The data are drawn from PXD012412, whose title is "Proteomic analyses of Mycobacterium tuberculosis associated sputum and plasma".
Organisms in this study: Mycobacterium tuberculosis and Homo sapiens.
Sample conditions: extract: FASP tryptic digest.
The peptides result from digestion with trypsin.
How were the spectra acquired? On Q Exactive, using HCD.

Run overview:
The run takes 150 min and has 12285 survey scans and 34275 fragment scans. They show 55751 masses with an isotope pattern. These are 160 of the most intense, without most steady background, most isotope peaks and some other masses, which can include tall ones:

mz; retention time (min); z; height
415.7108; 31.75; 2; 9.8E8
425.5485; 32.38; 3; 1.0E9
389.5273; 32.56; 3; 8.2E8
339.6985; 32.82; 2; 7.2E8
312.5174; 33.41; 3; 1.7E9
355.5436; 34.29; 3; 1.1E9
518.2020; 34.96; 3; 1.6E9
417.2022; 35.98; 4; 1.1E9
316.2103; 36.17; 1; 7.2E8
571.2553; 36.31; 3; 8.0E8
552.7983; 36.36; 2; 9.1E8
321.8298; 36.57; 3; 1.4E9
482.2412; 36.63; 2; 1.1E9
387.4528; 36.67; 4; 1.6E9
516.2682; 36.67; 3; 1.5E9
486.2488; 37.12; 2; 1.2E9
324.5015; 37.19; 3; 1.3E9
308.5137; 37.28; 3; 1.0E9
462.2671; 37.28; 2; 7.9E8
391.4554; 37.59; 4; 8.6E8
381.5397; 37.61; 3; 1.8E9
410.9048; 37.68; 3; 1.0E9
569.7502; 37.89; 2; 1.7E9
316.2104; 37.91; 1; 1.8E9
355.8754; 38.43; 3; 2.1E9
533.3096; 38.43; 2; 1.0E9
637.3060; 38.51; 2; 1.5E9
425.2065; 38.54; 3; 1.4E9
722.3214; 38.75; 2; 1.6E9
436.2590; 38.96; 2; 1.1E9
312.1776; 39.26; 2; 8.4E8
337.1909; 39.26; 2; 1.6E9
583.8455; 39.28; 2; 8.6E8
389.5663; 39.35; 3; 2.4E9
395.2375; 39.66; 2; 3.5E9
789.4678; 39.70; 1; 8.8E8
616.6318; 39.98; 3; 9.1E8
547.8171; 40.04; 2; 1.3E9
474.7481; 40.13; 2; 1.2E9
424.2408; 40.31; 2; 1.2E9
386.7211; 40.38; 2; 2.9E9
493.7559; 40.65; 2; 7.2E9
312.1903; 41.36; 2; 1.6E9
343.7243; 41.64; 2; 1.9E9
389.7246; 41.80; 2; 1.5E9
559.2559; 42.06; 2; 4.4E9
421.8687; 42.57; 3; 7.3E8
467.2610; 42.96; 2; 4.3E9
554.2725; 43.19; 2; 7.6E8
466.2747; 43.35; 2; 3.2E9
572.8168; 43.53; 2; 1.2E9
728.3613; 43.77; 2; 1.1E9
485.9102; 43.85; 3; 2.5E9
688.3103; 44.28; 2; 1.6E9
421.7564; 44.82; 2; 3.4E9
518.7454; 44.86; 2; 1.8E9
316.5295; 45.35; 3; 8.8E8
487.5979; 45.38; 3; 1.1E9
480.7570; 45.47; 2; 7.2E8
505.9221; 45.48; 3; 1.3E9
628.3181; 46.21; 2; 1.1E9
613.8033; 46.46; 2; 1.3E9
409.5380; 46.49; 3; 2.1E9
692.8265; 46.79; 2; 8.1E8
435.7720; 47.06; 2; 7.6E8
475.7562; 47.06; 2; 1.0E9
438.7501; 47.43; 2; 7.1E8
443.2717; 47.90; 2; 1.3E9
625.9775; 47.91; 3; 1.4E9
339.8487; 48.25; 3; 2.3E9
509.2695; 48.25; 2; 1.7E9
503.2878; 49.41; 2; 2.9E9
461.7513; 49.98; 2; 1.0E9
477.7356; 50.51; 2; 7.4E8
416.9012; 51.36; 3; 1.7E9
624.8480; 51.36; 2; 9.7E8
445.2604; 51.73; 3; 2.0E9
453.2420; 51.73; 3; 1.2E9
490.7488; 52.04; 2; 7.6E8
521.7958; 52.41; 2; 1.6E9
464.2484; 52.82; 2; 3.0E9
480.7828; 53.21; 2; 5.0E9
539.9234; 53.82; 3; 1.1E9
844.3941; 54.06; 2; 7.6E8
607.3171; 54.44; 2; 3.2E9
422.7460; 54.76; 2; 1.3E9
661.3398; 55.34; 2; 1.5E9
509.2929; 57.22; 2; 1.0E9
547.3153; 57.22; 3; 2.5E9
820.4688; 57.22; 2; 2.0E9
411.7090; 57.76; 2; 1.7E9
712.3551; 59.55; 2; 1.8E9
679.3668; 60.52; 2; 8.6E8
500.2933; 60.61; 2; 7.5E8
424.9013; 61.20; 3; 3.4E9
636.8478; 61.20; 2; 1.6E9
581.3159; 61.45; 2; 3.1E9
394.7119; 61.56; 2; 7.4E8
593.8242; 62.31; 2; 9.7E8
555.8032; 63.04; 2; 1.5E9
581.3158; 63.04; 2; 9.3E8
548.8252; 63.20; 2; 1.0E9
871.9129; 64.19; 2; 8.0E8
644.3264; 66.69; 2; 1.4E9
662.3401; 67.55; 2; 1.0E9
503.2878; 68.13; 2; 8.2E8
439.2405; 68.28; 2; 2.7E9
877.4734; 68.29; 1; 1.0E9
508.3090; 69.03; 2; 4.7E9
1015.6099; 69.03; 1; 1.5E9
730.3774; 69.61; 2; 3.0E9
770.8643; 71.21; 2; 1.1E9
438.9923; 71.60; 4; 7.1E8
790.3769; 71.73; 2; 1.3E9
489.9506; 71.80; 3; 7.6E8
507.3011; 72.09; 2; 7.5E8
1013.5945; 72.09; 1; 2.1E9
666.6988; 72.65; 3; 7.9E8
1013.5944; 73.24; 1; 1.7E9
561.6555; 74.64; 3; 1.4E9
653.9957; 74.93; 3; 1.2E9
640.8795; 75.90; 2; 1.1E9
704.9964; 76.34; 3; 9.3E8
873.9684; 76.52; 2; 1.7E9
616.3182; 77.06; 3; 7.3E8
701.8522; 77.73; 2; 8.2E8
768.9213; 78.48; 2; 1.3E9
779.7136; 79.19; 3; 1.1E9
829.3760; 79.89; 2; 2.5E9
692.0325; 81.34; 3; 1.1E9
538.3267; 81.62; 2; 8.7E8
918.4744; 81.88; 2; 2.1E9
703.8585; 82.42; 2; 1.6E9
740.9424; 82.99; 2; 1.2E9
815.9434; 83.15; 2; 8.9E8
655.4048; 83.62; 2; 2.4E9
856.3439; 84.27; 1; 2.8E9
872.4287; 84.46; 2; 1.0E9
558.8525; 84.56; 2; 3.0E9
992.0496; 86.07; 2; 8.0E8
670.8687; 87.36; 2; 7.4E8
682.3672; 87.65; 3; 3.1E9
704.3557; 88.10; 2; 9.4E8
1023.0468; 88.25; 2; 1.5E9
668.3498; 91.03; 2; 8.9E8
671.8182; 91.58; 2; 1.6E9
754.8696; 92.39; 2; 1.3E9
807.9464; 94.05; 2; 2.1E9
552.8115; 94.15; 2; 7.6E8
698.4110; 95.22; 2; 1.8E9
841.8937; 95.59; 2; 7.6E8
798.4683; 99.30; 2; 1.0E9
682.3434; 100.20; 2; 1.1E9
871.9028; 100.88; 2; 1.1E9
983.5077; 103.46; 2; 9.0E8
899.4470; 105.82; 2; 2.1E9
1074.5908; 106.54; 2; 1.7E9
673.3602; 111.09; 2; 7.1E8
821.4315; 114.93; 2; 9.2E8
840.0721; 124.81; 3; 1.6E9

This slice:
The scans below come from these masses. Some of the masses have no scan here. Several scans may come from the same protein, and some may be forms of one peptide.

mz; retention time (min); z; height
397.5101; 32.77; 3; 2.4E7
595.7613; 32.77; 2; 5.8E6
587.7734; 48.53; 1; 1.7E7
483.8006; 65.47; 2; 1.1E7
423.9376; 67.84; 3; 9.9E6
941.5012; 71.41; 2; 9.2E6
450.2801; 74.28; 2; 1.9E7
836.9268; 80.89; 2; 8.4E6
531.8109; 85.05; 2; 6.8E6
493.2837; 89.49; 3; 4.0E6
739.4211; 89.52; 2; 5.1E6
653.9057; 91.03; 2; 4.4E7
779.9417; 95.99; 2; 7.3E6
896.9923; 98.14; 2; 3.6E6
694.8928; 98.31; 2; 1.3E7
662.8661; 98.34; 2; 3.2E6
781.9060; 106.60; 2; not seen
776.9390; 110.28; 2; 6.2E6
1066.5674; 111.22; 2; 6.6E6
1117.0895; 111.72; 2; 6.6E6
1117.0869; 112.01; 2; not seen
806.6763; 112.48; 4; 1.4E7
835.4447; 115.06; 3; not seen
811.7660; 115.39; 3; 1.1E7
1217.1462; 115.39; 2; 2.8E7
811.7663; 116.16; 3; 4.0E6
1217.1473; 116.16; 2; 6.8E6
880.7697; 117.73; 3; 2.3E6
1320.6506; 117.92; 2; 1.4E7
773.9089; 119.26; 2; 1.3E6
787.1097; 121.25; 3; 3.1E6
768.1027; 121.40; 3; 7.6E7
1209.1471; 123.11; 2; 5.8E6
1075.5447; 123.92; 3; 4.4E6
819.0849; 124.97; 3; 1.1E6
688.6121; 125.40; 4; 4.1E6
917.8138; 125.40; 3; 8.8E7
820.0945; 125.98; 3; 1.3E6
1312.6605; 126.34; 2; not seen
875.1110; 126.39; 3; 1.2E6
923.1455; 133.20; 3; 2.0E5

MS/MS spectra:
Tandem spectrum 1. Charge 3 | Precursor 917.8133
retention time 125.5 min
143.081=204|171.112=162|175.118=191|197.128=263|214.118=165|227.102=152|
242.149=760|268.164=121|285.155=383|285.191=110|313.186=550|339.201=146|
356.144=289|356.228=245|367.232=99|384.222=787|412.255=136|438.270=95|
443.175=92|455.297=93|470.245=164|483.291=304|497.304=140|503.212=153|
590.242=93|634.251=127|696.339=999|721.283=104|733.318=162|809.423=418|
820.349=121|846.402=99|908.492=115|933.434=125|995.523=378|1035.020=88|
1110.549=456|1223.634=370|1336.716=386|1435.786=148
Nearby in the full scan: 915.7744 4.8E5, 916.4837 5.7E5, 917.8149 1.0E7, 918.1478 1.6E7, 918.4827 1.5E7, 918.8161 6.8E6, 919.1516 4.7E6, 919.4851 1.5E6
Fragment matches:
  143.081 b(2)
  171.112 internal AV
  175.118 y(1)
  227.102 internal PE
  242.149 b(3)
  285.191 a(4)
  313.186 b(4)
  356.144 internal PEE
  356.228 a(5)
  384.222 b(5)
  443.175 internal SPEE
  455.297 a(6)
  470.245 y(4)
  483.291 b(6)
  503.212 internal PEEF
  634.251 internal PEEFM
  696.339 y(6)
  733.318 internal PEEFMV
  809.423 y(7)
  908.492 y(8)
  995.523 y(9)
  1035.020 y(18)^2
  1110.549 y(10)
  1223.634 y(11)
  1336.716 y(12)
  1435.786 y(13)
Best hit: AAVAAVLSPEEFMVLLDSVLPESAHR (confidence 99%)

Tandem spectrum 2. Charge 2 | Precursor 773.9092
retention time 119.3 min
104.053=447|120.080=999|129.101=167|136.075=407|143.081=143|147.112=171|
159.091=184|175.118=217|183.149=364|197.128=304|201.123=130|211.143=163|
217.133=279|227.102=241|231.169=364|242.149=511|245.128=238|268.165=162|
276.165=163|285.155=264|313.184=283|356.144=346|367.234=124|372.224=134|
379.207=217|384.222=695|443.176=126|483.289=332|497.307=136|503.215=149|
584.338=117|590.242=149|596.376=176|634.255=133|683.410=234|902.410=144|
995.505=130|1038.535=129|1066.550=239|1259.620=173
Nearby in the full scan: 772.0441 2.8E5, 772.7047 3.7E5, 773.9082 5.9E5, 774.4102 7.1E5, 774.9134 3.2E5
Relative to scan 1, the neutral mass is about 1204.61 Da lighter. The peaks in common include scan 1's b(2), b(3), b(4), b(5) and b(6). Shifted by that mass: that scan's y(13) to 231.169 (y(2) here).
Fragment matches:
  104.053 immonium M
  120.080 immonium F
  143.081 b(2)
  201.123 internal LS
  227.102 internal PE
  231.169 y(2)
  242.149 b(3)
  313.184 b(4)
  356.144 internal PEE
  384.222 b(5)
  443.176 internal SPEE
  483.289 b(6)
  596.376 b(7)
  634.255 internal PEEFM
  683.410 b(8)
  1038.535 b(11)
Best hit: AAVAAVLSPEEFMVL (confidence 99%)

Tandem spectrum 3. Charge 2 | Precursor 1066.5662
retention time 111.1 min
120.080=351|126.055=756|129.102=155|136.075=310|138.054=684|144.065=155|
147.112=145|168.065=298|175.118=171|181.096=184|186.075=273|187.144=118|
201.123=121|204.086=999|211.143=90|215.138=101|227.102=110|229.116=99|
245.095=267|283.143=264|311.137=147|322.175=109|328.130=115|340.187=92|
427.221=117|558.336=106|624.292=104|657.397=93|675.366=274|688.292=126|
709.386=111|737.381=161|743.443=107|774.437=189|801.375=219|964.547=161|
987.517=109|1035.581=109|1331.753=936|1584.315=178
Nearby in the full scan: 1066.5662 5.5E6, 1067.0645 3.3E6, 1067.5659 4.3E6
Fragment matches:
  120.080 immonium F
  129.102 y(1)-H2O
  147.112 y(1)
  181.096 b(2)-CH4SO
  245.095 b(2)
  328.130 b(3)-H2O
  624.292 b(6)-CH4SO
  657.397 internal PFSLIV
  675.366 y(6)
  688.292 b(6)
  737.381 b(7)-CH4SO
  774.437 y(7)
  801.375 b(7)
  1331.753 y(12)
Best hit: M[Oxidation]PTLDNIPFSLIVSQDVVK (confidence 85%)

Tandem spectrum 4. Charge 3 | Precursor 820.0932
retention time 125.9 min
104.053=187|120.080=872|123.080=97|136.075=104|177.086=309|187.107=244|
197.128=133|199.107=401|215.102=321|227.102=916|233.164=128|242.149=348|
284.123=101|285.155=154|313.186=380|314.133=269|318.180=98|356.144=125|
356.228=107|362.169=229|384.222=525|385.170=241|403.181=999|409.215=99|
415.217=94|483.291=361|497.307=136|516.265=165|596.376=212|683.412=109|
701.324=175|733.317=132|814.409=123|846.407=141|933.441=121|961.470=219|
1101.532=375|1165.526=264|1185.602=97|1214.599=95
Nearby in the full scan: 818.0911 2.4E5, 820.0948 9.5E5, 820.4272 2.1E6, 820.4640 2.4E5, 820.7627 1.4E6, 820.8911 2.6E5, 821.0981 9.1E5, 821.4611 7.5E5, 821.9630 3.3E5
Against scan 1, this peptide measures about 293.16 Da lighter. Shared peaks include scan 1's b(3), b(4), b(5) and b(6). Moved by the same mass: that scan's y(4) to 177.086 (y(2) here), y(6) to 403.181 (y(4) here), y(7) to 516.265 (y(5) here).
Fragment matches:
  104.053 immonium M
  120.080 immonium F
  177.086 y(2)
  187.107 internal SV
  199.107 internal PE-CO
  227.102 internal PE
  242.149 b(3)
  313.186 b(4)
  314.133 internal SPE
  356.144 internal PEE
  356.228 a(5)
  384.222 b(5)
  385.170 y(4)-H2O
  403.181 y(4)
  415.217 internal LDSV
  483.291 b(6)
  516.265 y(5)
  596.376 b(7)
  683.412 b(8)
  733.317 internal PEEFMV
  1185.602 b(12)
Best hit: AAVAAVLSPEEFMVLLDSVLPESA (confidence 90%)

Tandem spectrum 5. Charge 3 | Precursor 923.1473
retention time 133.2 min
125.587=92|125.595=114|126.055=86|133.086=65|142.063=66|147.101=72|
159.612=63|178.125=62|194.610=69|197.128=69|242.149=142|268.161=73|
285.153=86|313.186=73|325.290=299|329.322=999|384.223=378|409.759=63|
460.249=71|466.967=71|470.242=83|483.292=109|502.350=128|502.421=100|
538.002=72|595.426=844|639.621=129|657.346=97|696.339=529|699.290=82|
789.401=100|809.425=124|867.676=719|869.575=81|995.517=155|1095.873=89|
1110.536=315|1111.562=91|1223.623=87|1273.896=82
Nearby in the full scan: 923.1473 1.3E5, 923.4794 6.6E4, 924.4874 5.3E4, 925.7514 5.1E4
Against scan 1, the neutral mass is about 16.00 Da heavier. The peaks in common include scan 1's b(5), b(6), y(4), y(6), y(7), y(9), y(10) and y(11).
Fragment matches:
  242.149 b(3)
  313.186 b(4)
  384.223 b(5)
  470.242 y(4)
  483.292 b(6)
  696.339 y(6)
  809.425 y(7)
  995.517 y(9)
  1110.536 y(10)
  1223.623 y(11)
Best hit: AAVAAVLSPEEFM[Oxidation]VLLDSVLPESAHR (confidence 90%)

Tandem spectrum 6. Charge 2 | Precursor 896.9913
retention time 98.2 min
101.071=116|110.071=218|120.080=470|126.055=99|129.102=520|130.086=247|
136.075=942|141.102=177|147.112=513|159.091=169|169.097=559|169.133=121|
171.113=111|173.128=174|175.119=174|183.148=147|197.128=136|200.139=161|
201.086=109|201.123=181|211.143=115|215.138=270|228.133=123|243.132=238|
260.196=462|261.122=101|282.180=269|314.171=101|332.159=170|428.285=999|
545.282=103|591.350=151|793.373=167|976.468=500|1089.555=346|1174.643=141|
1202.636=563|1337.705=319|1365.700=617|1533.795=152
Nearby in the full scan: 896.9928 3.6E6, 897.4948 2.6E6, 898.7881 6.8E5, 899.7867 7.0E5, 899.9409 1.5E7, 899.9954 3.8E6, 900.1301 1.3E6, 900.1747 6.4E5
Fragment matches:
  120.080 immonium F
  129.102 y(1)-H2O
  130.086 y(1)-NH3
  136.075 immonium Y
  141.102 internal PA-CO
  147.112 y(1)
  169.097 internal PA
  173.128 a(2)
  201.123 b(2)
  215.138 internal LE-CO
  243.132 internal LE
  260.196 y(2)
  261.122 internal YP
  282.180 internal PAI
  332.159 internal YPA
  428.285 y(4)
  545.282 b(9)^2
  591.350 y(5)
  976.468 b(8)
  1089.555 b(9)
  1174.643 a(10)
  1202.636 b(10)
  1337.705 a(11)
  1365.700 b(11)
  1533.795 b(13)
Best hit: SIDRLEFDLLYPAIK (confidence 99%)

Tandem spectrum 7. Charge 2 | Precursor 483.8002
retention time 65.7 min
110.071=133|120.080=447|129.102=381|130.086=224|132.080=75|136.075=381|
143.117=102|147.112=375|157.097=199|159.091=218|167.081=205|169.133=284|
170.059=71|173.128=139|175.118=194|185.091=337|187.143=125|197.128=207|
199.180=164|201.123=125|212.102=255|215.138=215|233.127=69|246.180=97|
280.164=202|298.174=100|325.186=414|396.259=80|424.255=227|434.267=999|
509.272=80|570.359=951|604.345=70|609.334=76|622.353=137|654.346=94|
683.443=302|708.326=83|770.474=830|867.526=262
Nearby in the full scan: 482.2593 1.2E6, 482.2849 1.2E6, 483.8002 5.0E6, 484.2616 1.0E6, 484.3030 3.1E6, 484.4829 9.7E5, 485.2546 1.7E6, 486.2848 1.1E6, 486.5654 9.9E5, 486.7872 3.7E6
Fragment matches:
  129.102 y(1)-H2O
  130.086 y(1)-NH3
  147.112 y(1)
  157.097 internal PS-CO
  167.081 internal PS-H2O
  169.133 a(2)
  173.128 internal SL-CO
  185.091 internal PS
  197.128 b(2)
  201.123 internal SL
  212.102 internal PN
  246.180 y(2)
  280.164 internal PSL-H2O
  298.174 internal PSL
  325.186 internal LPN
  424.255 internal PNLV
  434.267 y(8)^2
  509.272 internal PSLPN
  570.359 y(5)
  622.353 internal PSLPNL
  683.443 y(6)
  770.474 y(7)
  867.526 y(8)
Best hit: VPSLPNLVK (confidence 99%)

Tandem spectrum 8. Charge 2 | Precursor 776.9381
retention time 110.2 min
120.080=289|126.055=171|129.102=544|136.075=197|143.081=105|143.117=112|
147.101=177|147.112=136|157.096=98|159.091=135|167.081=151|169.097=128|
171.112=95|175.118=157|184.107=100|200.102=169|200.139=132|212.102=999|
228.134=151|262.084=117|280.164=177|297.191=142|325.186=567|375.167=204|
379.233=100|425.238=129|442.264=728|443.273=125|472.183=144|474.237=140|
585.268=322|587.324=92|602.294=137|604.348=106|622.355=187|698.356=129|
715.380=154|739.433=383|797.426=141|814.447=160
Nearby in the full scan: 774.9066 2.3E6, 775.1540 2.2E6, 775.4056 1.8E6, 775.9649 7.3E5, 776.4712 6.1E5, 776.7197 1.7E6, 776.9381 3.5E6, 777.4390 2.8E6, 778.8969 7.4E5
Fragment matches:
  200.139 a(2)
  228.134 b(2)
  325.186 internal LPN
  375.167 b(3)
  425.238 y(4)-NH3
  442.264 y(4)
  472.183 b(4)-NH3
  474.237 internal VM[Oxidation]NL
  585.268 b(5)-NH3
  602.294 b(5)
  622.355 internal PSLPNL
  698.356 b(6)-NH3
  715.380 b(6)
  739.433 y(7)
  797.426 b(7)-NH3
  814.447 b(7)
Best hit: QVM[Oxidation]NLLVPSLPNLV (confidence 90%)

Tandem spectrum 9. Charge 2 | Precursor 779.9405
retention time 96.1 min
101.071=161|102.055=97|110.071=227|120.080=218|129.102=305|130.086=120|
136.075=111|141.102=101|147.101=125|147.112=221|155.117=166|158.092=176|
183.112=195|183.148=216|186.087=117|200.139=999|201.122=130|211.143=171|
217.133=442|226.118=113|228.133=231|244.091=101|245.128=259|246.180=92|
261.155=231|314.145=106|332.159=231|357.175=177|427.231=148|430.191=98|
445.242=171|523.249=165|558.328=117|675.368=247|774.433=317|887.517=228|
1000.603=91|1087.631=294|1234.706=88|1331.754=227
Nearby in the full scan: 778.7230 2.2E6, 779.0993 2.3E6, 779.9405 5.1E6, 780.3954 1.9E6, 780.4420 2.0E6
Relative to scan 3, this peptide measures about 573.25 Da lighter. The peaks in common include that scan's y(1), y(6), y(7) and y(12).
Fragment matches:
  101.071 immonium Q
  120.080 immonium F
  129.102 y(1)-H2O
  130.086 y(1)-NH3
  147.112 y(1)
  183.112 internal SL-H2O
  183.148 internal IP-CO
  200.139 a(2)
  201.122 internal SL
  211.143 internal IP
  217.133 internal PF-CO
  228.133 b(2)
  244.091 internal QD
  245.128 internal PF
  246.180 y(2)
  332.159 internal PFS
  430.191 internal VSQD
  445.242 internal IPFS
  558.328 internal PFSLI
  675.368 y(6)
  774.433 y(7)
  887.517 y(8)
  1000.603 y(9)
  1087.631 y(10)
  1234.706 y(11)
  1331.754 y(12)
Best hit: NIPFSLIVSQDVVK (confidence 99%)

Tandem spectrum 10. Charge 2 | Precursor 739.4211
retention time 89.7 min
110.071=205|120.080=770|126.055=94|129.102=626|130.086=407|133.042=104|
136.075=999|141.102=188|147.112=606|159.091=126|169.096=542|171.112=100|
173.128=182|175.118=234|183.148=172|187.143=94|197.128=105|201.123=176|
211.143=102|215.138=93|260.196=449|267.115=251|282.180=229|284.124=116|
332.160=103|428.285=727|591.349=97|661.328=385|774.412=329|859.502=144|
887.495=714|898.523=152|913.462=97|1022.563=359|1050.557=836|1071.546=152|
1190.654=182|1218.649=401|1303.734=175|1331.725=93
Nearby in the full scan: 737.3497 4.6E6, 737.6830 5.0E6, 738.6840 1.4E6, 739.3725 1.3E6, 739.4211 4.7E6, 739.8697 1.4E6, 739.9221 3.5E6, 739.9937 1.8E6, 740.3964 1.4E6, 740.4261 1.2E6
Relative to scan 6, the neutral mass is about 315.14 Da lighter. Shared peaks include scan 6's y(1), y(2), y(4) and y(5). Shifted by that mass: scan 6's b(8) to 661.328 (b(5) here), b(9) to 774.412 (b(6) here), b(10) to 887.495 (b(7) here), b(11) to 1050.557 (b(8) here), b(13) to 1218.649 (b(10) here).
Fragment matches:
  120.080 immonium F
  129.102 y(1)-H2O
  130.086 y(1)-NH3
  136.075 immonium Y
  141.102 internal PA-CO
  147.112 y(1)
  169.096 internal PA
  260.196 y(2)
  282.180 internal PAI
  332.160 internal YPA
  428.285 y(4)
  591.349 y(5)
  661.328 b(5)
  774.412 b(6)
  859.502 a(7)
  887.495 b(7)
  1022.563 a(8)
  1050.557 b(8)
  1190.654 a(10)
  1218.649 b(10)
  1303.734 y(11)-H2O
  1331.725 b(11)
Best hit: RLEFDLLYPAIK (confidence 99%)

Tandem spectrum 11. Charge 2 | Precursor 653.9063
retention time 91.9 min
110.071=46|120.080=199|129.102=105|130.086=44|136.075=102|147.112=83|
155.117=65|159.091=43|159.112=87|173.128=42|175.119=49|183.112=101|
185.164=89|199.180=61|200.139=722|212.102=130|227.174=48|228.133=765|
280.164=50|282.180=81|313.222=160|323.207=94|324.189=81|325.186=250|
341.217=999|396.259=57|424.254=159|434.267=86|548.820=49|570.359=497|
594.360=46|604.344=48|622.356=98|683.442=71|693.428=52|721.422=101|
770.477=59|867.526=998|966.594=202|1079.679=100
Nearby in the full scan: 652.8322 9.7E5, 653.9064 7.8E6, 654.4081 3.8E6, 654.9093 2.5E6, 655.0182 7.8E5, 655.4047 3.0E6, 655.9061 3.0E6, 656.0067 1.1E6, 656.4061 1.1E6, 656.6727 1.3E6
Compared with scan 7, the neutral mass is about 340.21 Da heavier. Shared peaks include that scan's y(1), y(5), y(6), y(7), y(8) and y(8)^2.
Fragment matches:
  129.102 y(1)-H2O
  130.086 y(1)-NH3
  147.112 y(1)
  199.180 internal LL-CO
  200.139 a(2)
  212.102 internal PN
  227.174 internal LL
  228.133 b(2)
  313.222 a(3)
  323.207 b(3)-H2O
  324.189 b(3)-NH3
  325.186 internal LPN
  341.217 b(3)
  424.254 internal PNLV
  434.267 y(8)^2
  570.359 y(5)
  622.356 internal PSLPNL
  683.442 y(6)
  770.477 y(7)
  867.526 y(8)
  966.594 y(9)
  1079.679 y(10)
Best hit: NLLVPSLPNLVK (confidence 99%)

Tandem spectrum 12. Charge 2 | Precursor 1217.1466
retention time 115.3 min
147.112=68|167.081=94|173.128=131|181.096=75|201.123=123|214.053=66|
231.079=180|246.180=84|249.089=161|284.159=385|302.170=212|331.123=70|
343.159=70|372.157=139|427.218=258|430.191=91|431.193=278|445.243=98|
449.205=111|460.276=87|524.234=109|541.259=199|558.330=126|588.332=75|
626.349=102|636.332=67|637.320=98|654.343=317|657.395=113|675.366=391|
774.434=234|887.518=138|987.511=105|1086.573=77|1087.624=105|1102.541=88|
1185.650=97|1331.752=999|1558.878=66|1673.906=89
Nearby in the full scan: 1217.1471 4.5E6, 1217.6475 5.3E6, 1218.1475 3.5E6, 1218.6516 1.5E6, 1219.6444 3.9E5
Compared with scan 3, this peptide measures about 301.16 Da heavier. Shared peaks include scan 3's y(1), y(6), y(7) and y(12). Moved by the same mass: scan 3's b(7) to 1102.541 (b(10) here).
Fragment matches:
  147.112 y(1)
  173.128 a(2)
  201.123 b(2)
  231.079 internal TM[Oxidation]-H2O
  246.180 y(2)
  249.089 internal TM[Oxidation]
  284.159 b(3)-H2O
  302.170 b(3)
  331.123 internal SQD
  343.159 internal LDN
  427.218 internal PTLD
  430.191 internal VSQD
  431.193 b(4)-H2O
  445.243 internal IPFS
  449.205 b(4)
  460.276 y(4)
  541.259 internal PTLDN
  558.330 internal PFSLI
  588.332 y(5)
  654.343 internal PTLDNI
  657.395 internal PFSLIV
  675.366 y(6)
  774.434 y(7)
  887.518 y(8)
  1087.624 y(10)
  1102.541 b(10)
  1331.752 y(12)
  1558.878 y(14)
  1673.906 y(15)
Best hit: SLTM[Oxidation]PTLDNIPFSLIVSQDVVK (confidence 99%)

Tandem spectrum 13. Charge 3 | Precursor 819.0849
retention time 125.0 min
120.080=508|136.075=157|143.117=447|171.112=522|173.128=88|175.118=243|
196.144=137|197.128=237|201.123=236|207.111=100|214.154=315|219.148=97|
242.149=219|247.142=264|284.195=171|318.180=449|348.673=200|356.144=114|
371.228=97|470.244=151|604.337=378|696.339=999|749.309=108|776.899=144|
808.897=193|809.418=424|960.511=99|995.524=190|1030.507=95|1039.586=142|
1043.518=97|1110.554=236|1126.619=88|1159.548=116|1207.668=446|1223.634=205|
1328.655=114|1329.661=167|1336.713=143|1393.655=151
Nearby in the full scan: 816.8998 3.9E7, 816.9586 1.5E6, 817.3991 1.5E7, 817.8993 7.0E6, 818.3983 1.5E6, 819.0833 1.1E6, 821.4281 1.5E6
Against scan 5, this peptide measures about 312.19 Da lighter. The peaks in common include that scan's y(4), y(6), y(7), y(9), y(10) and y(11).
Fragment matches:
  120.080 immonium F
  143.117 a(2)
  171.112 b(2)
  173.128 internal LS-CO
  175.118 y(1)
  201.123 internal LS
  284.195 b(3)
  348.673 y(6)^2
  356.144 internal PEE
  371.228 b(4)
  470.244 y(4)
  696.339 y(6)
  749.309 internal PEEFM[Oxidation]V
  809.418 y(7)
  995.524 y(9)
  1110.554 y(10)
  1223.634 y(11)
  1336.713 y(12)
Best hit: AVLSPEEFM[Oxidation]VLLDSVLPESAHR (confidence 95%)

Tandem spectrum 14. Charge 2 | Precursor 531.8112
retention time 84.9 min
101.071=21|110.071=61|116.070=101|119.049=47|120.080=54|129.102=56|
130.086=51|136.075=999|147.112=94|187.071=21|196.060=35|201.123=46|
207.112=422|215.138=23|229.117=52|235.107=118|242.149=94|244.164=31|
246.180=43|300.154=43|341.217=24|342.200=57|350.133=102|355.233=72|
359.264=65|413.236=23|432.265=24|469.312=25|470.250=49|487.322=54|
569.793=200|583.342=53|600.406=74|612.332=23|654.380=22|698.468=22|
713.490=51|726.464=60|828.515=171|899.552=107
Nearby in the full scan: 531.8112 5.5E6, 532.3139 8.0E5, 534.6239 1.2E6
Fragment matches:
  101.071 immonium Q
  129.102 y(1)-H2O
  130.086 y(1)-NH3
  136.075 immonium Y
  147.112 y(1)
  187.071 internal AD
  201.123 internal DL-CO
  207.112 a(2)
  229.117 internal DL
  235.107 b(2)
  242.149 internal LQ
  244.164 y(4)^2
  246.180 y(2)
  300.154 internal ADL
  341.217 internal QLV
  342.200 internal DLL
  350.133 b(3)
  355.233 internal LLQ
  359.264 y(3)
  413.236 internal ADLL
  469.312 y(4)-H2O
  487.322 y(4)
  600.406 y(5)
  713.490 y(6)
  828.515 y(7)
  899.552 y(8)
Best hit: YADLLQLVK (confidence 99%)

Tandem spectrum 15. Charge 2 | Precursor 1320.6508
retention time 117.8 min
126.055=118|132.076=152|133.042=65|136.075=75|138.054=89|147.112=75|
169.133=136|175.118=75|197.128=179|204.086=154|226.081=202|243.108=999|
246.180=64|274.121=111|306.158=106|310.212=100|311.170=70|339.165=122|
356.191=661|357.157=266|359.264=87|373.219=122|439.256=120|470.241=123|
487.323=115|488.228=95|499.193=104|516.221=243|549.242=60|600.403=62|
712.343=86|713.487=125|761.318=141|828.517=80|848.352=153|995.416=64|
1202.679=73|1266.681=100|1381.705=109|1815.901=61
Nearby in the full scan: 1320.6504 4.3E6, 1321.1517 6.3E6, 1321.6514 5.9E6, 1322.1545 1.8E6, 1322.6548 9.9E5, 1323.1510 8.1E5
Against scan 14, this peptide measures about 1577.68 Da heavier. Shared peaks include scan 14's y(1), y(2), y(3), y(4), y(5), y(6) and y(7).
Fragment matches:
  133.042 immonium C(cam)
  136.075 immonium Y
  147.112 y(1)
  169.133 internal PV-CO
  197.128 internal PV
  226.081 b(2)-NH3
  243.108 b(2)
  246.180 y(2)
  274.121 internal LC[Carbamidomethyl]
  310.212 internal PVI
  339.165 b(3)-NH3
  356.191 b(3)
  357.157 internal C[Carbamidomethyl]PV
  359.264 y(3)
  439.256 internal PVIE
  470.241 internal LC[Carbamidomethyl]PV
  487.323 y(4)
  488.228 a(4)
  499.193 b(4)-NH3
  516.221 b(4)
  600.403 y(5)
  712.343 b(6)
  713.487 y(6)
  828.517 y(7)
  1202.679 y(11)-CH4SO
  1266.681 y(11)
  1381.705 y(12)
Best hit: NQLC[Carbamidomethyl]PVIEASFN[Deamidated]GM[Oxidation]YADLLQLVK (confidence 98%)

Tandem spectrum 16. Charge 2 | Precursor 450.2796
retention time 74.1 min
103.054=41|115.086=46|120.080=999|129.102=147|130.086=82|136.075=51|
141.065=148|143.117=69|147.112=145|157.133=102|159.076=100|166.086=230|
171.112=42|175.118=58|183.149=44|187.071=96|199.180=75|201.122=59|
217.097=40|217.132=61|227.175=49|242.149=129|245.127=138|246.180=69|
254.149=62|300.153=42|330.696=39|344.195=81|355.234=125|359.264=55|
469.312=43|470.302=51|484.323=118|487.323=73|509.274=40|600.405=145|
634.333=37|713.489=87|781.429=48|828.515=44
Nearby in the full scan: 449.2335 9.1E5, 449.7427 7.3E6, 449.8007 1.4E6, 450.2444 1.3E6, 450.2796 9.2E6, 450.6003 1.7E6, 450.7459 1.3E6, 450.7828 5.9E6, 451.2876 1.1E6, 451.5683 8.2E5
Relative to scan 14, this peptide measures about 163.06 Da lighter. Recurring here: scan 14's y(1), y(2), y(3), y(4), y(5), y(6) and y(7). Moved by the same mass: scan 14's b(3) to 187.071 (b(2) here).
Fragment matches:
  129.102 y(1)-H2O
  130.086 y(1)-NH3
  147.112 y(1)
  159.076 a(2)
  187.071 b(2)
  246.180 y(2)
  300.153 b(3)
  355.234 internal LLQ
  359.264 y(3)
  469.312 y(4)-H2O
  487.323 y(4)
  600.405 y(5)
  713.489 y(6)
  828.515 y(7)
Best hit: ADLLQLVK (confidence 99%)

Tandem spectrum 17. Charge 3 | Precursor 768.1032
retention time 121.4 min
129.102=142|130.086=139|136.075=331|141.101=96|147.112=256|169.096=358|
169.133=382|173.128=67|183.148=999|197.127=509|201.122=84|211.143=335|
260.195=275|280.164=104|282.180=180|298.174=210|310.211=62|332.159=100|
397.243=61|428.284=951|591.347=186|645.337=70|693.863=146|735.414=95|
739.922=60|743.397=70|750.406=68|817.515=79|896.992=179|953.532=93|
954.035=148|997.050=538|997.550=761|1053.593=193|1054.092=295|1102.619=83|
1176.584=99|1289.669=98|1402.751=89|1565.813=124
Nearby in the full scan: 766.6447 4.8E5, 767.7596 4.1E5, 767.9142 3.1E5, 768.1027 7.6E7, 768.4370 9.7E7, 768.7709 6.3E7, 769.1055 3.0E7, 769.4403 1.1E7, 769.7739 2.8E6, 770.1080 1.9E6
Compared with scan 6, the neutral mass is about 509.32 Da heavier. Shared peaks include scan 6's y(1), y(2), y(4) and y(5).
Fragment matches:
  129.102 y(1)-H2O
  130.086 y(1)-NH3
  136.075 immonium Y
  141.101 internal PA-CO
  147.112 y(1)
  169.096 internal PA
  169.133 a(2)
  173.128 internal IS-CO
  183.148 internal PI-CO
  197.127 b(2)
  201.122 internal IS
  211.143 internal PI
  260.195 y(2)
  280.164 internal PIS-H2O
  282.180 internal PAI
  298.174 internal PIS
  310.211 b(3)
  332.159 internal YPA
  397.243 b(4)
  428.284 y(4)
  591.347 y(5)
  743.397 b(13)^2
  817.515 y(7)
  896.992 y(15)^2
  953.532 y(16)^2
  954.035 y(16)^2 isotope
  997.050 y(17)^2
  997.550 y(17)^2 isotope
  1053.593 y(18)^2
  1054.092 y(18)^2 isotope
Best hit: VPISLSIDRLEFDLLYPAIK (confidence 90%)

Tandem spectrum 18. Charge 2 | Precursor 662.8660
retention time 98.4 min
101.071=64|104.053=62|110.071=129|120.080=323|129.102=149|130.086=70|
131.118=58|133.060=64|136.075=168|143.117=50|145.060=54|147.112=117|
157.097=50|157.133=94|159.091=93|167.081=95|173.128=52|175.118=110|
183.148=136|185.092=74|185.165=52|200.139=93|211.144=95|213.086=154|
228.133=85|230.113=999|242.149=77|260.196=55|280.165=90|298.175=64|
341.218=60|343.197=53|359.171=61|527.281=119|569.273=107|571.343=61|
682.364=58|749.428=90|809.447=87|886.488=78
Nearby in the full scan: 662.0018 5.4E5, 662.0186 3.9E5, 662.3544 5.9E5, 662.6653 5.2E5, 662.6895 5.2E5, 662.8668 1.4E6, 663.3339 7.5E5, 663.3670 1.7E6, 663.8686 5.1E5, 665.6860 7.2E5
Fragment matches:
  101.071 a(1)
  104.053 immonium M
  133.060 y(1)
  157.097 internal PS-CO
  167.081 internal PS-H2O
  183.148 internal LP-CO
  185.092 internal PS
  200.139 a(2)
  211.144 internal LP
  213.086 y(2)-NH3
  228.133 b(2)
  230.113 y(2)
  280.165 internal PSL-H2O
  298.175 internal PSL
  341.218 internal NLL
  343.197 y(3)
  359.171 b(3)
  527.281 y(5)
  569.273 b(5)-NH3
Best hit: QVMNLLVPSLPN (confidence 98%)

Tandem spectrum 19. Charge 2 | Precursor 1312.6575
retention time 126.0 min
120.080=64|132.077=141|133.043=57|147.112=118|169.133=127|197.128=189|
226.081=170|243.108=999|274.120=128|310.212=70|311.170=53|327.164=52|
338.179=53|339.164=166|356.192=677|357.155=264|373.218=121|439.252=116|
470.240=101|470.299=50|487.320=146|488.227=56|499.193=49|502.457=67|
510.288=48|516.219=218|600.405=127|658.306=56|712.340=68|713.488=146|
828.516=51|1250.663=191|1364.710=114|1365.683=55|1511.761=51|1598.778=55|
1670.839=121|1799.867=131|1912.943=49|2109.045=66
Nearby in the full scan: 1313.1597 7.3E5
Against scan 15, the neutral mass is about 15.99 Da lighter. Shared peaks include that scan's b(3), b(4), b(6), y(1), y(4), y(5), y(6) and y(7).
Fragment matches:
  120.080 immonium F
  133.043 immonium C(cam)
  147.112 y(1)
  169.133 internal PV-CO
  197.128 internal PV
  226.081 b(2)-NH3
  243.108 b(2)
  274.120 internal LC[Carbamidomethyl]
  310.212 internal PVI
  338.179 b(3)-H2O
  339.164 b(3)-NH3
  356.192 b(3)
  357.155 internal C[Carbamidomethyl]PV
  439.252 internal PVIE
  470.240 internal LC[Carbamidomethyl]PV
  470.299 y(4)-NH3
  487.320 y(4)
  488.227 a(4)
  499.193 b(4)-NH3
  510.288 internal PVIEA
  516.219 b(4)
  600.405 y(5)
  712.340 b(6)
  713.488 y(6)
  828.516 y(7)
  1250.663 y(11)
  1365.683 y(12)
  1670.839 y(15)
  1799.867 y(16)
  1912.943 y(17)
Best hit: NQLC[Carbamidomethyl]PVIEASFN[Deamidated]GMYADLLQLVK (confidence 75%)

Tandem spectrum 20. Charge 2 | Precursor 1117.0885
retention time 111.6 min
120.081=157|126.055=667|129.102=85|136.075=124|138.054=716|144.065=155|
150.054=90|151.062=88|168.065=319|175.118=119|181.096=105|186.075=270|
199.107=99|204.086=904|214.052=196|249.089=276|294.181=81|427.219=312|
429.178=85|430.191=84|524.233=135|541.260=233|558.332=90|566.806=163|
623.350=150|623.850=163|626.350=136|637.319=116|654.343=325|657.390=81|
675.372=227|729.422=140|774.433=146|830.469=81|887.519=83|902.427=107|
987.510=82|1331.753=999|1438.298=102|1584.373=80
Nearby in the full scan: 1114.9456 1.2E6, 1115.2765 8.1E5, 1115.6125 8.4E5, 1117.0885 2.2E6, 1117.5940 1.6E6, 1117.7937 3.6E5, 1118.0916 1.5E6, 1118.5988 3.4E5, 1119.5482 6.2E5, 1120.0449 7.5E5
Against scan 3, the neutral mass is about 101.04 Da heavier. Shared peaks include scan 3's y(6), y(7) and y(12). Shifted by that mass: scan 3's b(7) to 902.427 (b(8) here).
Fragment matches:
  120.081 immonium F
  129.102 y(1)-H2O
  249.089 b(2)
  427.219 internal PTLD
  429.178 b(4)-H2O
  430.191 internal VSQD
  541.260 internal PTLDN
  654.343 internal PTLDNI
  675.372 y(6)
  774.433 y(7)
  887.519 y(8)
  902.427 b(8)
  1331.753 y(12)
Best hit: TM[Oxidation]PTLDNIPFSLIVSQDVVK (confidence 90%)

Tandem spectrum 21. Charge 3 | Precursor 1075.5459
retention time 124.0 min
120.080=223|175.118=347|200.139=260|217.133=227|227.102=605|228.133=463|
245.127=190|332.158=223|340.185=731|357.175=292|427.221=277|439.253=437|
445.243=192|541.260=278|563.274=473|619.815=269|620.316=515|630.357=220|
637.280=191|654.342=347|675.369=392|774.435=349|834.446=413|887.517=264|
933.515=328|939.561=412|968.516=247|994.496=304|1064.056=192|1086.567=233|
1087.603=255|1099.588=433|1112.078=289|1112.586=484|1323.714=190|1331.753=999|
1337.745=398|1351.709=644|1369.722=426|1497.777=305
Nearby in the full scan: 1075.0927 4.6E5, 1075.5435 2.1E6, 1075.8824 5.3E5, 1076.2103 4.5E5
Fragment matches:
  120.080 immonium F
  675.369 y(6)
  774.435 y(7)
  887.517 y(8)
  1331.753 y(12)
Best hit: WFNNSAASLTM[Oxidation]PTLDNIPFSLIVSQDVVK isolated at M+1 (confidence 45%); alternatively W[Oxidation]FNNSAASLTMPTLDNIPFSLIVSQDVVK isolated at M+1 (confidence 10%)

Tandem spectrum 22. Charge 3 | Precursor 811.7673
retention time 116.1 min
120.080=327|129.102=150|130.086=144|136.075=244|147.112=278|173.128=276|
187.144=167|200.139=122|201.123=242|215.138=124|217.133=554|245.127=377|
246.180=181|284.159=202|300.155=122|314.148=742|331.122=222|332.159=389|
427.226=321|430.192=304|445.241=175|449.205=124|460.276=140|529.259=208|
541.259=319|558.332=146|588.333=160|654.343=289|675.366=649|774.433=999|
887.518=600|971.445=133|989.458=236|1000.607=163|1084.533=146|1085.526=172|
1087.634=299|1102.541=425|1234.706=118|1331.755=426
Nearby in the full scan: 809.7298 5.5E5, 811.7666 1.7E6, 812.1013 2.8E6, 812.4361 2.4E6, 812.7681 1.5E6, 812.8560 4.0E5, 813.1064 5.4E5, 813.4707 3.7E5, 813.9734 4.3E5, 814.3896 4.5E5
The same neutral mass as scan 12, in a different charge state. Shared peaks include scan 12's y(2), y(4), y(5), y(6), y(7), y(8), y(10) and y(12).
Fragment matches:
  120.080 immonium F
  129.102 y(1)-H2O
  130.086 y(1)-NH3
  147.112 y(1)
  173.128 y(3)^2
  187.144 internal LT-CO
  201.123 b(2)
  215.138 internal LT
  217.133 internal PF-CO
  245.127 internal PF
  246.180 y(2)
  284.159 b(3)-H2O
  314.148 internal PFS-H2O
  331.122 internal SQD
  332.159 internal PFS
  430.192 internal VSQD
  445.241 internal IPFS
  449.205 b(4)
  460.276 y(4)
  541.259 internal PTLDN
  588.333 y(5)
  654.343 internal PTLDNI
  675.366 y(6)
  774.433 y(7)
  887.518 y(8)
  971.445 b(9)-H2O
  989.458 b(9)
  1000.607 y(9)
  1084.533 b(10)-H2O
  1087.634 y(10)
  1102.541 b(10)
  1234.706 y(11)
  1331.755 y(12)
Best hit: SLTM[Oxidation]PTLDNIPFSLIVSQDVVK (confidence 99%)

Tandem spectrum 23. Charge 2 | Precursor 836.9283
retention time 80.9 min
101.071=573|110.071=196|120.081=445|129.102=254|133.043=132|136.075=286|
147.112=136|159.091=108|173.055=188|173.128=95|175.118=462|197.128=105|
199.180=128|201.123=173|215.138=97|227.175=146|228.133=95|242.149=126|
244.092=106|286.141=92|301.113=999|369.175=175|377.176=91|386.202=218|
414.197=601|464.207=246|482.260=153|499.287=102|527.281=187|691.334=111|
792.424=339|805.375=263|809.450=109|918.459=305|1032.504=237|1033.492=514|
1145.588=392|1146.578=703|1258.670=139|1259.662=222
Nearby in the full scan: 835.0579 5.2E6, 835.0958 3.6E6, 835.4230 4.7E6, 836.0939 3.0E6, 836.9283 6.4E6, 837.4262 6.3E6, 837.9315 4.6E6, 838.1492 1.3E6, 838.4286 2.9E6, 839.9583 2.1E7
Fragment matches:
  101.071 immonium Q
  173.055 b(2)
  173.128 internal IS-CO
  175.118 y(1)
  199.180 internal LI-CO
  201.123 internal IS
  227.175 internal LI
  228.133 internal LN
  242.149 internal QL
  244.092 internal DQ
  301.113 b(3)
  377.176 y(3)
  386.202 a(4)
  414.197 b(4)
  464.207 y(4)
  499.287 a(5)
  527.281 b(5)
  691.334 y(6)
  805.375 y(7)
  918.459 y(8)
  1033.492 y(9)
  1146.578 y(10)
  1259.662 y(11)
Best hit: GDQLILN[Deamidated]LNNISSDR (confidence 60%); alternatively GDQLILNLNNISSDR isolated at M+1 (confidence 35%)

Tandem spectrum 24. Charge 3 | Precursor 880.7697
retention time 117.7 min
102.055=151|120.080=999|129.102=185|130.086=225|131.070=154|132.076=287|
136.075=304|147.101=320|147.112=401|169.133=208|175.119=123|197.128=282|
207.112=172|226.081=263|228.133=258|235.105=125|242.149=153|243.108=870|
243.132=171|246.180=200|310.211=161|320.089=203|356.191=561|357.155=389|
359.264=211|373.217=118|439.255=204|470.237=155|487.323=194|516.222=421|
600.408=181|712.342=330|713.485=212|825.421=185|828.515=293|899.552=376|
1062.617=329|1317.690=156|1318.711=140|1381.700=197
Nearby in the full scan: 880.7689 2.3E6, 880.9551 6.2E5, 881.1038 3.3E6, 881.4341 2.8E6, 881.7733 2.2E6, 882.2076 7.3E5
Same neutral mass as scan 15, at another charge and at about the same time. The peaks in common include scan 15's y(1), y(2), y(3), y(4), y(5), y(6), y(7) and y(12).
Fragment matches:
  102.055 immonium E
  120.080 immonium F
  129.102 y(1)-H2O
  130.086 y(1)-NH3
  136.075 immonium Y
  147.112 y(1)
  169.133 internal PV-CO
  197.128 internal PV
  207.112 internal SF-CO
  226.081 b(2)-NH3
  235.105 internal SF
  242.149 internal QL
  243.108 b(2)
  243.132 internal IE
  246.180 y(2)
  310.211 internal PVI
  320.089 internal N[Deamidated]GM[Oxidation]
  356.191 b(3)
  357.155 internal C[Carbamidomethyl]PV
  359.264 y(3)
  439.255 internal PVIE
  487.323 y(4)
  516.222 b(4)
  600.408 y(5)
  712.342 b(6)
  713.485 y(6)
  825.421 b(7)
  828.515 y(7)
  899.552 y(8)
  1062.617 y(9)
  1381.700 y(12)
Best hit: NQLC[Carbamidomethyl]PVIEASFN[Deamidated]GM[Oxidation]YADLLQLVK (confidence 98%)

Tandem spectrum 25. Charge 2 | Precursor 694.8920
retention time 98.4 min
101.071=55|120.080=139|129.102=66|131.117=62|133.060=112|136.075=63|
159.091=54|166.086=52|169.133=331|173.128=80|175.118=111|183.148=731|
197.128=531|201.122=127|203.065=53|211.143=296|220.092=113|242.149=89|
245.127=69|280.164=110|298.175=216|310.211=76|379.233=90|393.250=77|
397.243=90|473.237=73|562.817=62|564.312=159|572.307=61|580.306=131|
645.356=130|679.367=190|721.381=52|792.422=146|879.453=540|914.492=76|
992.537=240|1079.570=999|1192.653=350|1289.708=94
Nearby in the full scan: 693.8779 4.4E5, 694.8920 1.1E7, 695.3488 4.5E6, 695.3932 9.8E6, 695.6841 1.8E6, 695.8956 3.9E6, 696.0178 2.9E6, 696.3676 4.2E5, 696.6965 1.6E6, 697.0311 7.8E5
Compared with scan 17, the neutral mass is about 913.52 Da lighter. Shared peaks include scan 17's b(2), b(3) and b(4).
Fragment matches:
  120.080 immonium F
  166.086 y(1)
  169.133 a(2)
  173.128 internal IS-CO
  183.148 internal PI-CO
  197.128 b(2)
  201.122 internal IS
  211.143 internal PI
  280.164 internal PIS-H2O
  298.175 internal PIS
  310.211 b(3)
  379.233 b(4)-H2O
  397.243 b(4)
  564.312 y(4)
  645.356 y(11)^2
  792.422 y(6)
  879.453 y(7)
  992.537 y(8)
  1079.570 y(9)
  1192.653 y(10)
  1289.708 y(11)
Best hit: VPISLSIDRLEF (confidence 99%)

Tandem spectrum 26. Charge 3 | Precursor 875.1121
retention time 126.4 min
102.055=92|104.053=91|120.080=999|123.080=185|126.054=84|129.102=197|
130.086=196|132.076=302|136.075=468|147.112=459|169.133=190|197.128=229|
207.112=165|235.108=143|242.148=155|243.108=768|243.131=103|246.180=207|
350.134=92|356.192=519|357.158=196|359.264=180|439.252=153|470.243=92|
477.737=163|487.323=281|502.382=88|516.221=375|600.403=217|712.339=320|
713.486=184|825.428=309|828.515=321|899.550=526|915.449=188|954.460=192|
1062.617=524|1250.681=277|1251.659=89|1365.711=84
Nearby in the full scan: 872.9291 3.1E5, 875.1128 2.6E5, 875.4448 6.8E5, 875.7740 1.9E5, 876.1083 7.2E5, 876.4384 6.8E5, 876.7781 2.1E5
Against scan 14, this peptide measures about 1560.71 Da heavier. Recurring here: that scan's y(1), y(2), y(3), y(4), y(5), y(6), y(7) and y(8).
Fragment matches:
  102.055 immonium E
  104.053 immonium M
  120.080 immonium F
  129.102 y(1)-H2O
  130.086 y(1)-NH3
  136.075 immonium Y
  147.112 y(1)
  169.133 internal PV-CO
  197.128 internal PV
  207.112 internal SF-CO
  235.108 internal SF
  242.148 internal QL
  243.108 b(2)
  243.131 internal IE
  246.180 y(2)
  350.134 internal YAD
  356.192 b(3)
  357.158 internal C[Carbamidomethyl]PV
  359.264 y(3)
  439.252 internal PVIE
  470.243 internal LC[Carbamidomethyl]PV
  487.323 y(4)
  516.221 b(4)
  600.403 y(5)
  712.339 b(6)
  713.486 y(6)
  825.428 b(7)
  828.515 y(7)
  899.550 y(8)
  954.460 b(8)
  1062.617 y(9)
  1250.681 y(11)
Best hit: NQLC[Carbamidomethyl]PVIEASFNGMYADLLQLVK (confidence 99%)

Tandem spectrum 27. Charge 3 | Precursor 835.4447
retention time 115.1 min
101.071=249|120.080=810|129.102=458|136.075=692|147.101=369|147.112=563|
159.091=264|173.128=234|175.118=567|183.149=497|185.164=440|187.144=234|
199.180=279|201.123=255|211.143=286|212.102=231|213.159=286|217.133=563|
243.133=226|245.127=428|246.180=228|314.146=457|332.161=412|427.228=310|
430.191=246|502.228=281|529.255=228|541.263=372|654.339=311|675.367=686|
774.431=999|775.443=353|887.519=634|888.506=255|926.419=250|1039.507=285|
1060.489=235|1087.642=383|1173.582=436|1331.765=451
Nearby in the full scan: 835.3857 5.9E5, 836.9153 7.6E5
Relative to scan 22, this peptide measures about 71.03 Da heavier. Recurring here: scan 22's y(1), y(2), y(3)^2, y(6), y(7), y(8), y(10) and y(12). Shifted by that mass: scan 22's b(9) to 1060.489 (b(10) here), b(10) to 1173.582 (b(11) here).
Fragment matches:
  101.071 immonium Q
  120.080 immonium F
  129.102 y(1)-H2O
  147.112 y(1)
  173.128 y(3)^2
  246.180 y(2)
  332.161 internal PFS
  430.191 internal VSQD
  502.228 b(5)-H2O
  541.263 internal PTLDN
  675.367 y(6)
  774.431 y(7)
  887.519 y(8)
  1060.489 b(10)
  1087.642 y(10)
  1173.582 b(11)
  1331.765 y(12)
Best hit: ASLTM[Oxidation]PTLDNIPFSLIVSQDVVK (confidence 90%)

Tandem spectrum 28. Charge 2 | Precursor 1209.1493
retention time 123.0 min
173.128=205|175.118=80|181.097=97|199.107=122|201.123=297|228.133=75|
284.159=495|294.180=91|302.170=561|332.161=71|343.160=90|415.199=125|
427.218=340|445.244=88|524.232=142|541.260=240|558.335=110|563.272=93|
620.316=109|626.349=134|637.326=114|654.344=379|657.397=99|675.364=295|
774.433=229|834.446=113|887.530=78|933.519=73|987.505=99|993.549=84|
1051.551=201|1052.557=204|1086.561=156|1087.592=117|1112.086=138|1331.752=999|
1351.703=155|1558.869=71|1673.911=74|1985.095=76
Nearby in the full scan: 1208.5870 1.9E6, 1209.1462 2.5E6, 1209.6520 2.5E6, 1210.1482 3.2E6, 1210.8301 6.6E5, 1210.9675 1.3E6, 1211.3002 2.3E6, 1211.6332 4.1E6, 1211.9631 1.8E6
Compared with scan 12, the neutral mass is about 15.99 Da lighter. Shared peaks include scan 12's b(2), b(3), y(6), y(7), y(12), y(14) and y(15).
Fragment matches:
  173.128 a(2)
  181.097 internal PT-H2O
  199.107 internal PT
  201.123 b(2)
  228.133 internal NI
  284.159 b(3)-H2O
  302.170 b(3)
  332.161 internal PFS
  343.160 internal LDN
  415.199 b(4)-H2O
  427.218 internal PTLD
  445.244 internal IPFS
  541.260 internal PTLDN
  654.344 internal PTLDNI
  657.397 internal PFSLIV
  675.364 y(6)
  774.433 y(7)
  1331.752 y(12)
  1558.869 y(14)
  1673.911 y(15)
  1985.095 y(18)
Best hit: SLTMPTLDNIPFSLIVSQDVVK (confidence 90%)

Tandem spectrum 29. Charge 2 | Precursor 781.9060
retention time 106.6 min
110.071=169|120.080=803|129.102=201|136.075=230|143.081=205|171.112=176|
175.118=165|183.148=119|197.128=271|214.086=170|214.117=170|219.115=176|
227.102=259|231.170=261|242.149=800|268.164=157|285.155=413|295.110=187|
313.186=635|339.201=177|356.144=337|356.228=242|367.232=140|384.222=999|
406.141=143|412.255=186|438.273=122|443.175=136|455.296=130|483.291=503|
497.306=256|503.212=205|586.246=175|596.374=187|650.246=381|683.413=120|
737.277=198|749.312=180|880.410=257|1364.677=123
Compared with scan 2, the neutral mass is about 15.99 Da heavier. Shared peaks include scan 2's b(2), b(3), b(4), b(5), b(6), b(7) and y(2).
Fragment matches:
  120.080 immonium F
  143.081 b(2)
  171.112 internal AV
  227.102 internal PE
  231.170 y(2)
  242.149 b(3)
  295.110 internal FM[Oxidation]
  313.186 b(4)
  356.144 internal PEE
  356.228 a(5)
  384.222 b(5)
  443.175 internal SPEE
  455.296 a(6)
  483.291 b(6)
  503.212 internal PEEF
  596.374 b(7)
  650.246 internal PEEFM[Oxidation]
  749.312 internal PEEFM[Oxidation]V
  880.410 y(7)
Best hit: AAVAAVLSPEEFM[Oxidation]VL (confidence 95%)

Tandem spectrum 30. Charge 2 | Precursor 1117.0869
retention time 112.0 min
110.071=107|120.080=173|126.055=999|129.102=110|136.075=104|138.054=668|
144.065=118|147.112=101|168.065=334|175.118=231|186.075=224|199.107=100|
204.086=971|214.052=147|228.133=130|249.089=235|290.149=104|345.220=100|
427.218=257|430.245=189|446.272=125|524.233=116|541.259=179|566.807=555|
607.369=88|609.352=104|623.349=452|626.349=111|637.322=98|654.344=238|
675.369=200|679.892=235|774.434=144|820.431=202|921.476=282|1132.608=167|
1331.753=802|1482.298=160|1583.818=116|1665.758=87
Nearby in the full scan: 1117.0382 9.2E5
Same precursor as scan 20 and at about the same time. Recurring here: that scan's b(2), y(6), y(7) and y(12).
Fragment matches:
  120.080 immonium F
  129.102 y(1)-H2O
  147.112 y(1)
  249.089 b(2)
  675.369 y(6)
  774.434 y(7)
  1331.753 y(12)
Best hit: TM[Oxidation]PTLDNIPFSLIVSQDVVK (confidence 85%)

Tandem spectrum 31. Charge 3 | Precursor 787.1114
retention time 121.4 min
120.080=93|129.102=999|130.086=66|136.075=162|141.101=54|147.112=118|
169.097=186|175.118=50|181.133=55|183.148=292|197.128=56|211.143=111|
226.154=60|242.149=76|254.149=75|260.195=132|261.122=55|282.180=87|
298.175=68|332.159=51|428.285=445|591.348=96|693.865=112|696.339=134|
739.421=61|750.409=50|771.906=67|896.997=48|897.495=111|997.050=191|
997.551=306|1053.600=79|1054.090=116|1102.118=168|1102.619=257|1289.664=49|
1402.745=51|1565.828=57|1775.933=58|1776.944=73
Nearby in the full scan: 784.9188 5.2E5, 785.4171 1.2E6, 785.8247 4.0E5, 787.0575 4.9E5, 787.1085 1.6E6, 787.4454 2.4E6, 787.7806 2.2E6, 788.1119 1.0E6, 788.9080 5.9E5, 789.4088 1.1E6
Compared with scan 17, this peptide measures about 57.02 Da heavier. Recurring here: that scan's y(1), y(2), y(4), y(5), y(15)^2, y(17)^2 and y(18)^2. Moved by the same mass, divided by the ion's charge: scan 17's b(2) to 254.149, b(13)^2 to 771.906.
Fragment matches:
  120.080 immonium F
  129.102 a(1)
  130.086 y(1)-NH3
  136.075 immonium Y
  141.101 internal PA-CO
  147.112 y(1)
  169.097 internal PA
  183.148 internal PI-CO
  211.143 internal PI
  226.154 a(2)
  254.149 b(2)
  260.195 y(2)
  261.122 internal YP
  282.180 internal PAI
  298.175 internal PIS
  332.159 internal YPA
  428.285 y(4)
  591.348 y(5)
  739.421 y(12)^2
  771.906 b(13)^2
  896.997 y(15)^2
  997.050 y(17)^2
  997.551 y(17)^2 isotope
  1053.600 y(18)^2
  1102.118 y(19)^2
  1102.619 y(19)^2 isotope
Best hit: [Carbamidomethyl]-VPISLSIDRLEFDLLYPAIK (confidence 85%)

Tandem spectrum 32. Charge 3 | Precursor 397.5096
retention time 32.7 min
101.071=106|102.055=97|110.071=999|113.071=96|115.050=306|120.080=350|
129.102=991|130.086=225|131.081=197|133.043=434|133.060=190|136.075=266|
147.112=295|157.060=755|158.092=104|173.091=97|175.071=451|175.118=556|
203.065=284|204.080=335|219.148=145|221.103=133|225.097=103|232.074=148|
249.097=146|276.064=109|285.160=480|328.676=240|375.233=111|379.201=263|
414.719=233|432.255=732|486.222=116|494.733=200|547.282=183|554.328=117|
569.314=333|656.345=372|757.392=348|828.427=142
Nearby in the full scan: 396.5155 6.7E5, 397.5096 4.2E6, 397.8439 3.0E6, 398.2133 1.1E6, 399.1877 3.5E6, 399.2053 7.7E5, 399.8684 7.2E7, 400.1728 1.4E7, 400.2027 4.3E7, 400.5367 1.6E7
Fragment matches:
  110.071 immonium H
  133.043 immonium C(cam)
  158.092 y(1)-NH3
  173.091 internal AT
  175.071 a(2)
  175.118 y(1)
  203.065 b(2)
  204.080 internal C[Carbamidomethyl]A-CO
  225.097 internal SH
  232.074 internal C[Carbamidomethyl]A
  276.064 internal DC[Carbamidomethyl]
  285.160 y(5)^2
  328.676 y(6)^2
  375.233 y(3)
  379.201 y(7)^2
  414.719 y(8)^2
  432.255 y(4)
  486.222 y(9)-NH3^2
  494.733 y(9)^2
  569.314 y(5)
  656.345 y(6)
  757.392 y(7)
  828.427 y(8)
Best hit: SDC[Carbamidomethyl]ATSHGSLR (confidence 99%)

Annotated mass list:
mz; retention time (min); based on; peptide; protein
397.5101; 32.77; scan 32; SDC[Carbamidomethyl]ATSHGSLR; BPIFB1
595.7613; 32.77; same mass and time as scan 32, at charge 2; SDC[Carbamidomethyl]ATSHGSLR; BPIFB1
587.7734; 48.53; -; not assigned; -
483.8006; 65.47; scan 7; VPSLPNLVK; BPIFB1
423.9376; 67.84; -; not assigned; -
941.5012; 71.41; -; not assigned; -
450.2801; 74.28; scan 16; ADLLQLVK; BPIFB1
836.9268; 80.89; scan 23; GDQLILN[Deamidated]LNNISSDR (uncertain); BPIFB1
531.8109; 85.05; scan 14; YADLLQLVK; BPIFB1
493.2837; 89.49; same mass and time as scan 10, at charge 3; RLEFDLLYPAIK; BPIFB1
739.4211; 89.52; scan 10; RLEFDLLYPAIK; BPIFB1
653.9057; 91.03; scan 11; NLLVPSLPNLVK; BPIFB1
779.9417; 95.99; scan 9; NIPFSLIVSQDVVK; BPIFB1
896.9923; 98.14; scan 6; SIDRLEFDLLYPAIK; BPIFB1
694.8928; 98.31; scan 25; VPISLSIDRLEF; BPIFB1
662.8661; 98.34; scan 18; QVMNLLVPSLPN; BPIFB1
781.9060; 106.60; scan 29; AAVAAVLSPEEFM[Oxidation]VL; BPIFB1
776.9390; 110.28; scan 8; QVM[Oxidation]NLLVPSLPNLV; BPIFB1
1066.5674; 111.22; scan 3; M[Oxidation]PTLDNIPFSLIVSQDVVK; BPIFB1
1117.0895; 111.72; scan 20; TM[Oxidation]PTLDNIPFSLIVSQDVVK; BPIFB1
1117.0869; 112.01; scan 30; TM[Oxidation]PTLDNIPFSLIVSQDVVK; BPIFB1
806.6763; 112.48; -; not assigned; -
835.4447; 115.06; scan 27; ASLTM[Oxidation]PTLDNIPFSLIVSQDVVK; BPIFB1
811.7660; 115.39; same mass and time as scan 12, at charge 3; SLTM[Oxidation]PTLDNIPFSLIVSQDVVK; BPIFB1
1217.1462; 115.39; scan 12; SLTM[Oxidation]PTLDNIPFSLIVSQDVVK; BPIFB1
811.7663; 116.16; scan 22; SLTM[Oxidation]PTLDNIPFSLIVSQDVVK; BPIFB1
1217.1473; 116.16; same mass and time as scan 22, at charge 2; SLTM[Oxidation]PTLDNIPFSLIVSQDVVK; BPIFB1
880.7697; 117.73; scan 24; NQLC[Carbamidomethyl]PVIEASFN[Deamidated]GM[Oxidation]YADLLQLVK; BPIFB1
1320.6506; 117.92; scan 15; NQLC[Carbamidomethyl]PVIEASFN[Deamidated]GM[Oxidation]YADLLQLVK; BPIFB1
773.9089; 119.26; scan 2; AAVAAVLSPEEFMVL; BPIFB1
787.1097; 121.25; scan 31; [Carbamidomethyl]-VPISLSIDRLEFDLLYPAIK; BPIFB1
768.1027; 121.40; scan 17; VPISLSIDRLEFDLLYPAIK; BPIFB1
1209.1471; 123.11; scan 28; SLTMPTLDNIPFSLIVSQDVVK; BPIFB1
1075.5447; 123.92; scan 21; WFNNSAASLTM[Oxidation]PTLDNIPFSLIVSQDVVK isolated at M+1 (only a guess); BPIFB1, if the peptide is right
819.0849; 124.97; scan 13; AVLSPEEFM[Oxidation]VLLDSVLPESAHR; BPIFB1
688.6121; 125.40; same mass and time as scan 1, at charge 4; AAVAAVLSPEEFMVLLDSVLPESAHR; BPIFB1
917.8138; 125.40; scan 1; AAVAAVLSPEEFMVLLDSVLPESAHR; BPIFB1
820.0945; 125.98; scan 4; AAVAAVLSPEEFMVLLDSVLPESA; BPIFB1
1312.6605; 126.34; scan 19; NQLC[Carbamidomethyl]PVIEASFN[Deamidated]GMYADLLQLVK (uncertain); BPIFB1, if the peptide is right
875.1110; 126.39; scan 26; NQLC[Carbamidomethyl]PVIEASFNGMYADLLQLVK; BPIFB1
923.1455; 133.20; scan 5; AAVAAVLSPEEFM[Oxidation]VLLDSVLPESAHR; BPIFB1

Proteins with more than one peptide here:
- Scans 1, 2, 3, 4, 5, 6, 7, 8, 9, 10, 11, 12, 13, 14, 15, 16, 17, 18, 20, 22, 23, 24, 25, 26, 27, 28, 29, 30, 31 and 32: 22 peptides of BPI fold-containing family B member 1 (BPIFB1, Q8TDL5). These scans cover residues 156-166, 183-240, 268-316 and 392-406 of its 484 residues. Scans 19 and 21 may belong here too.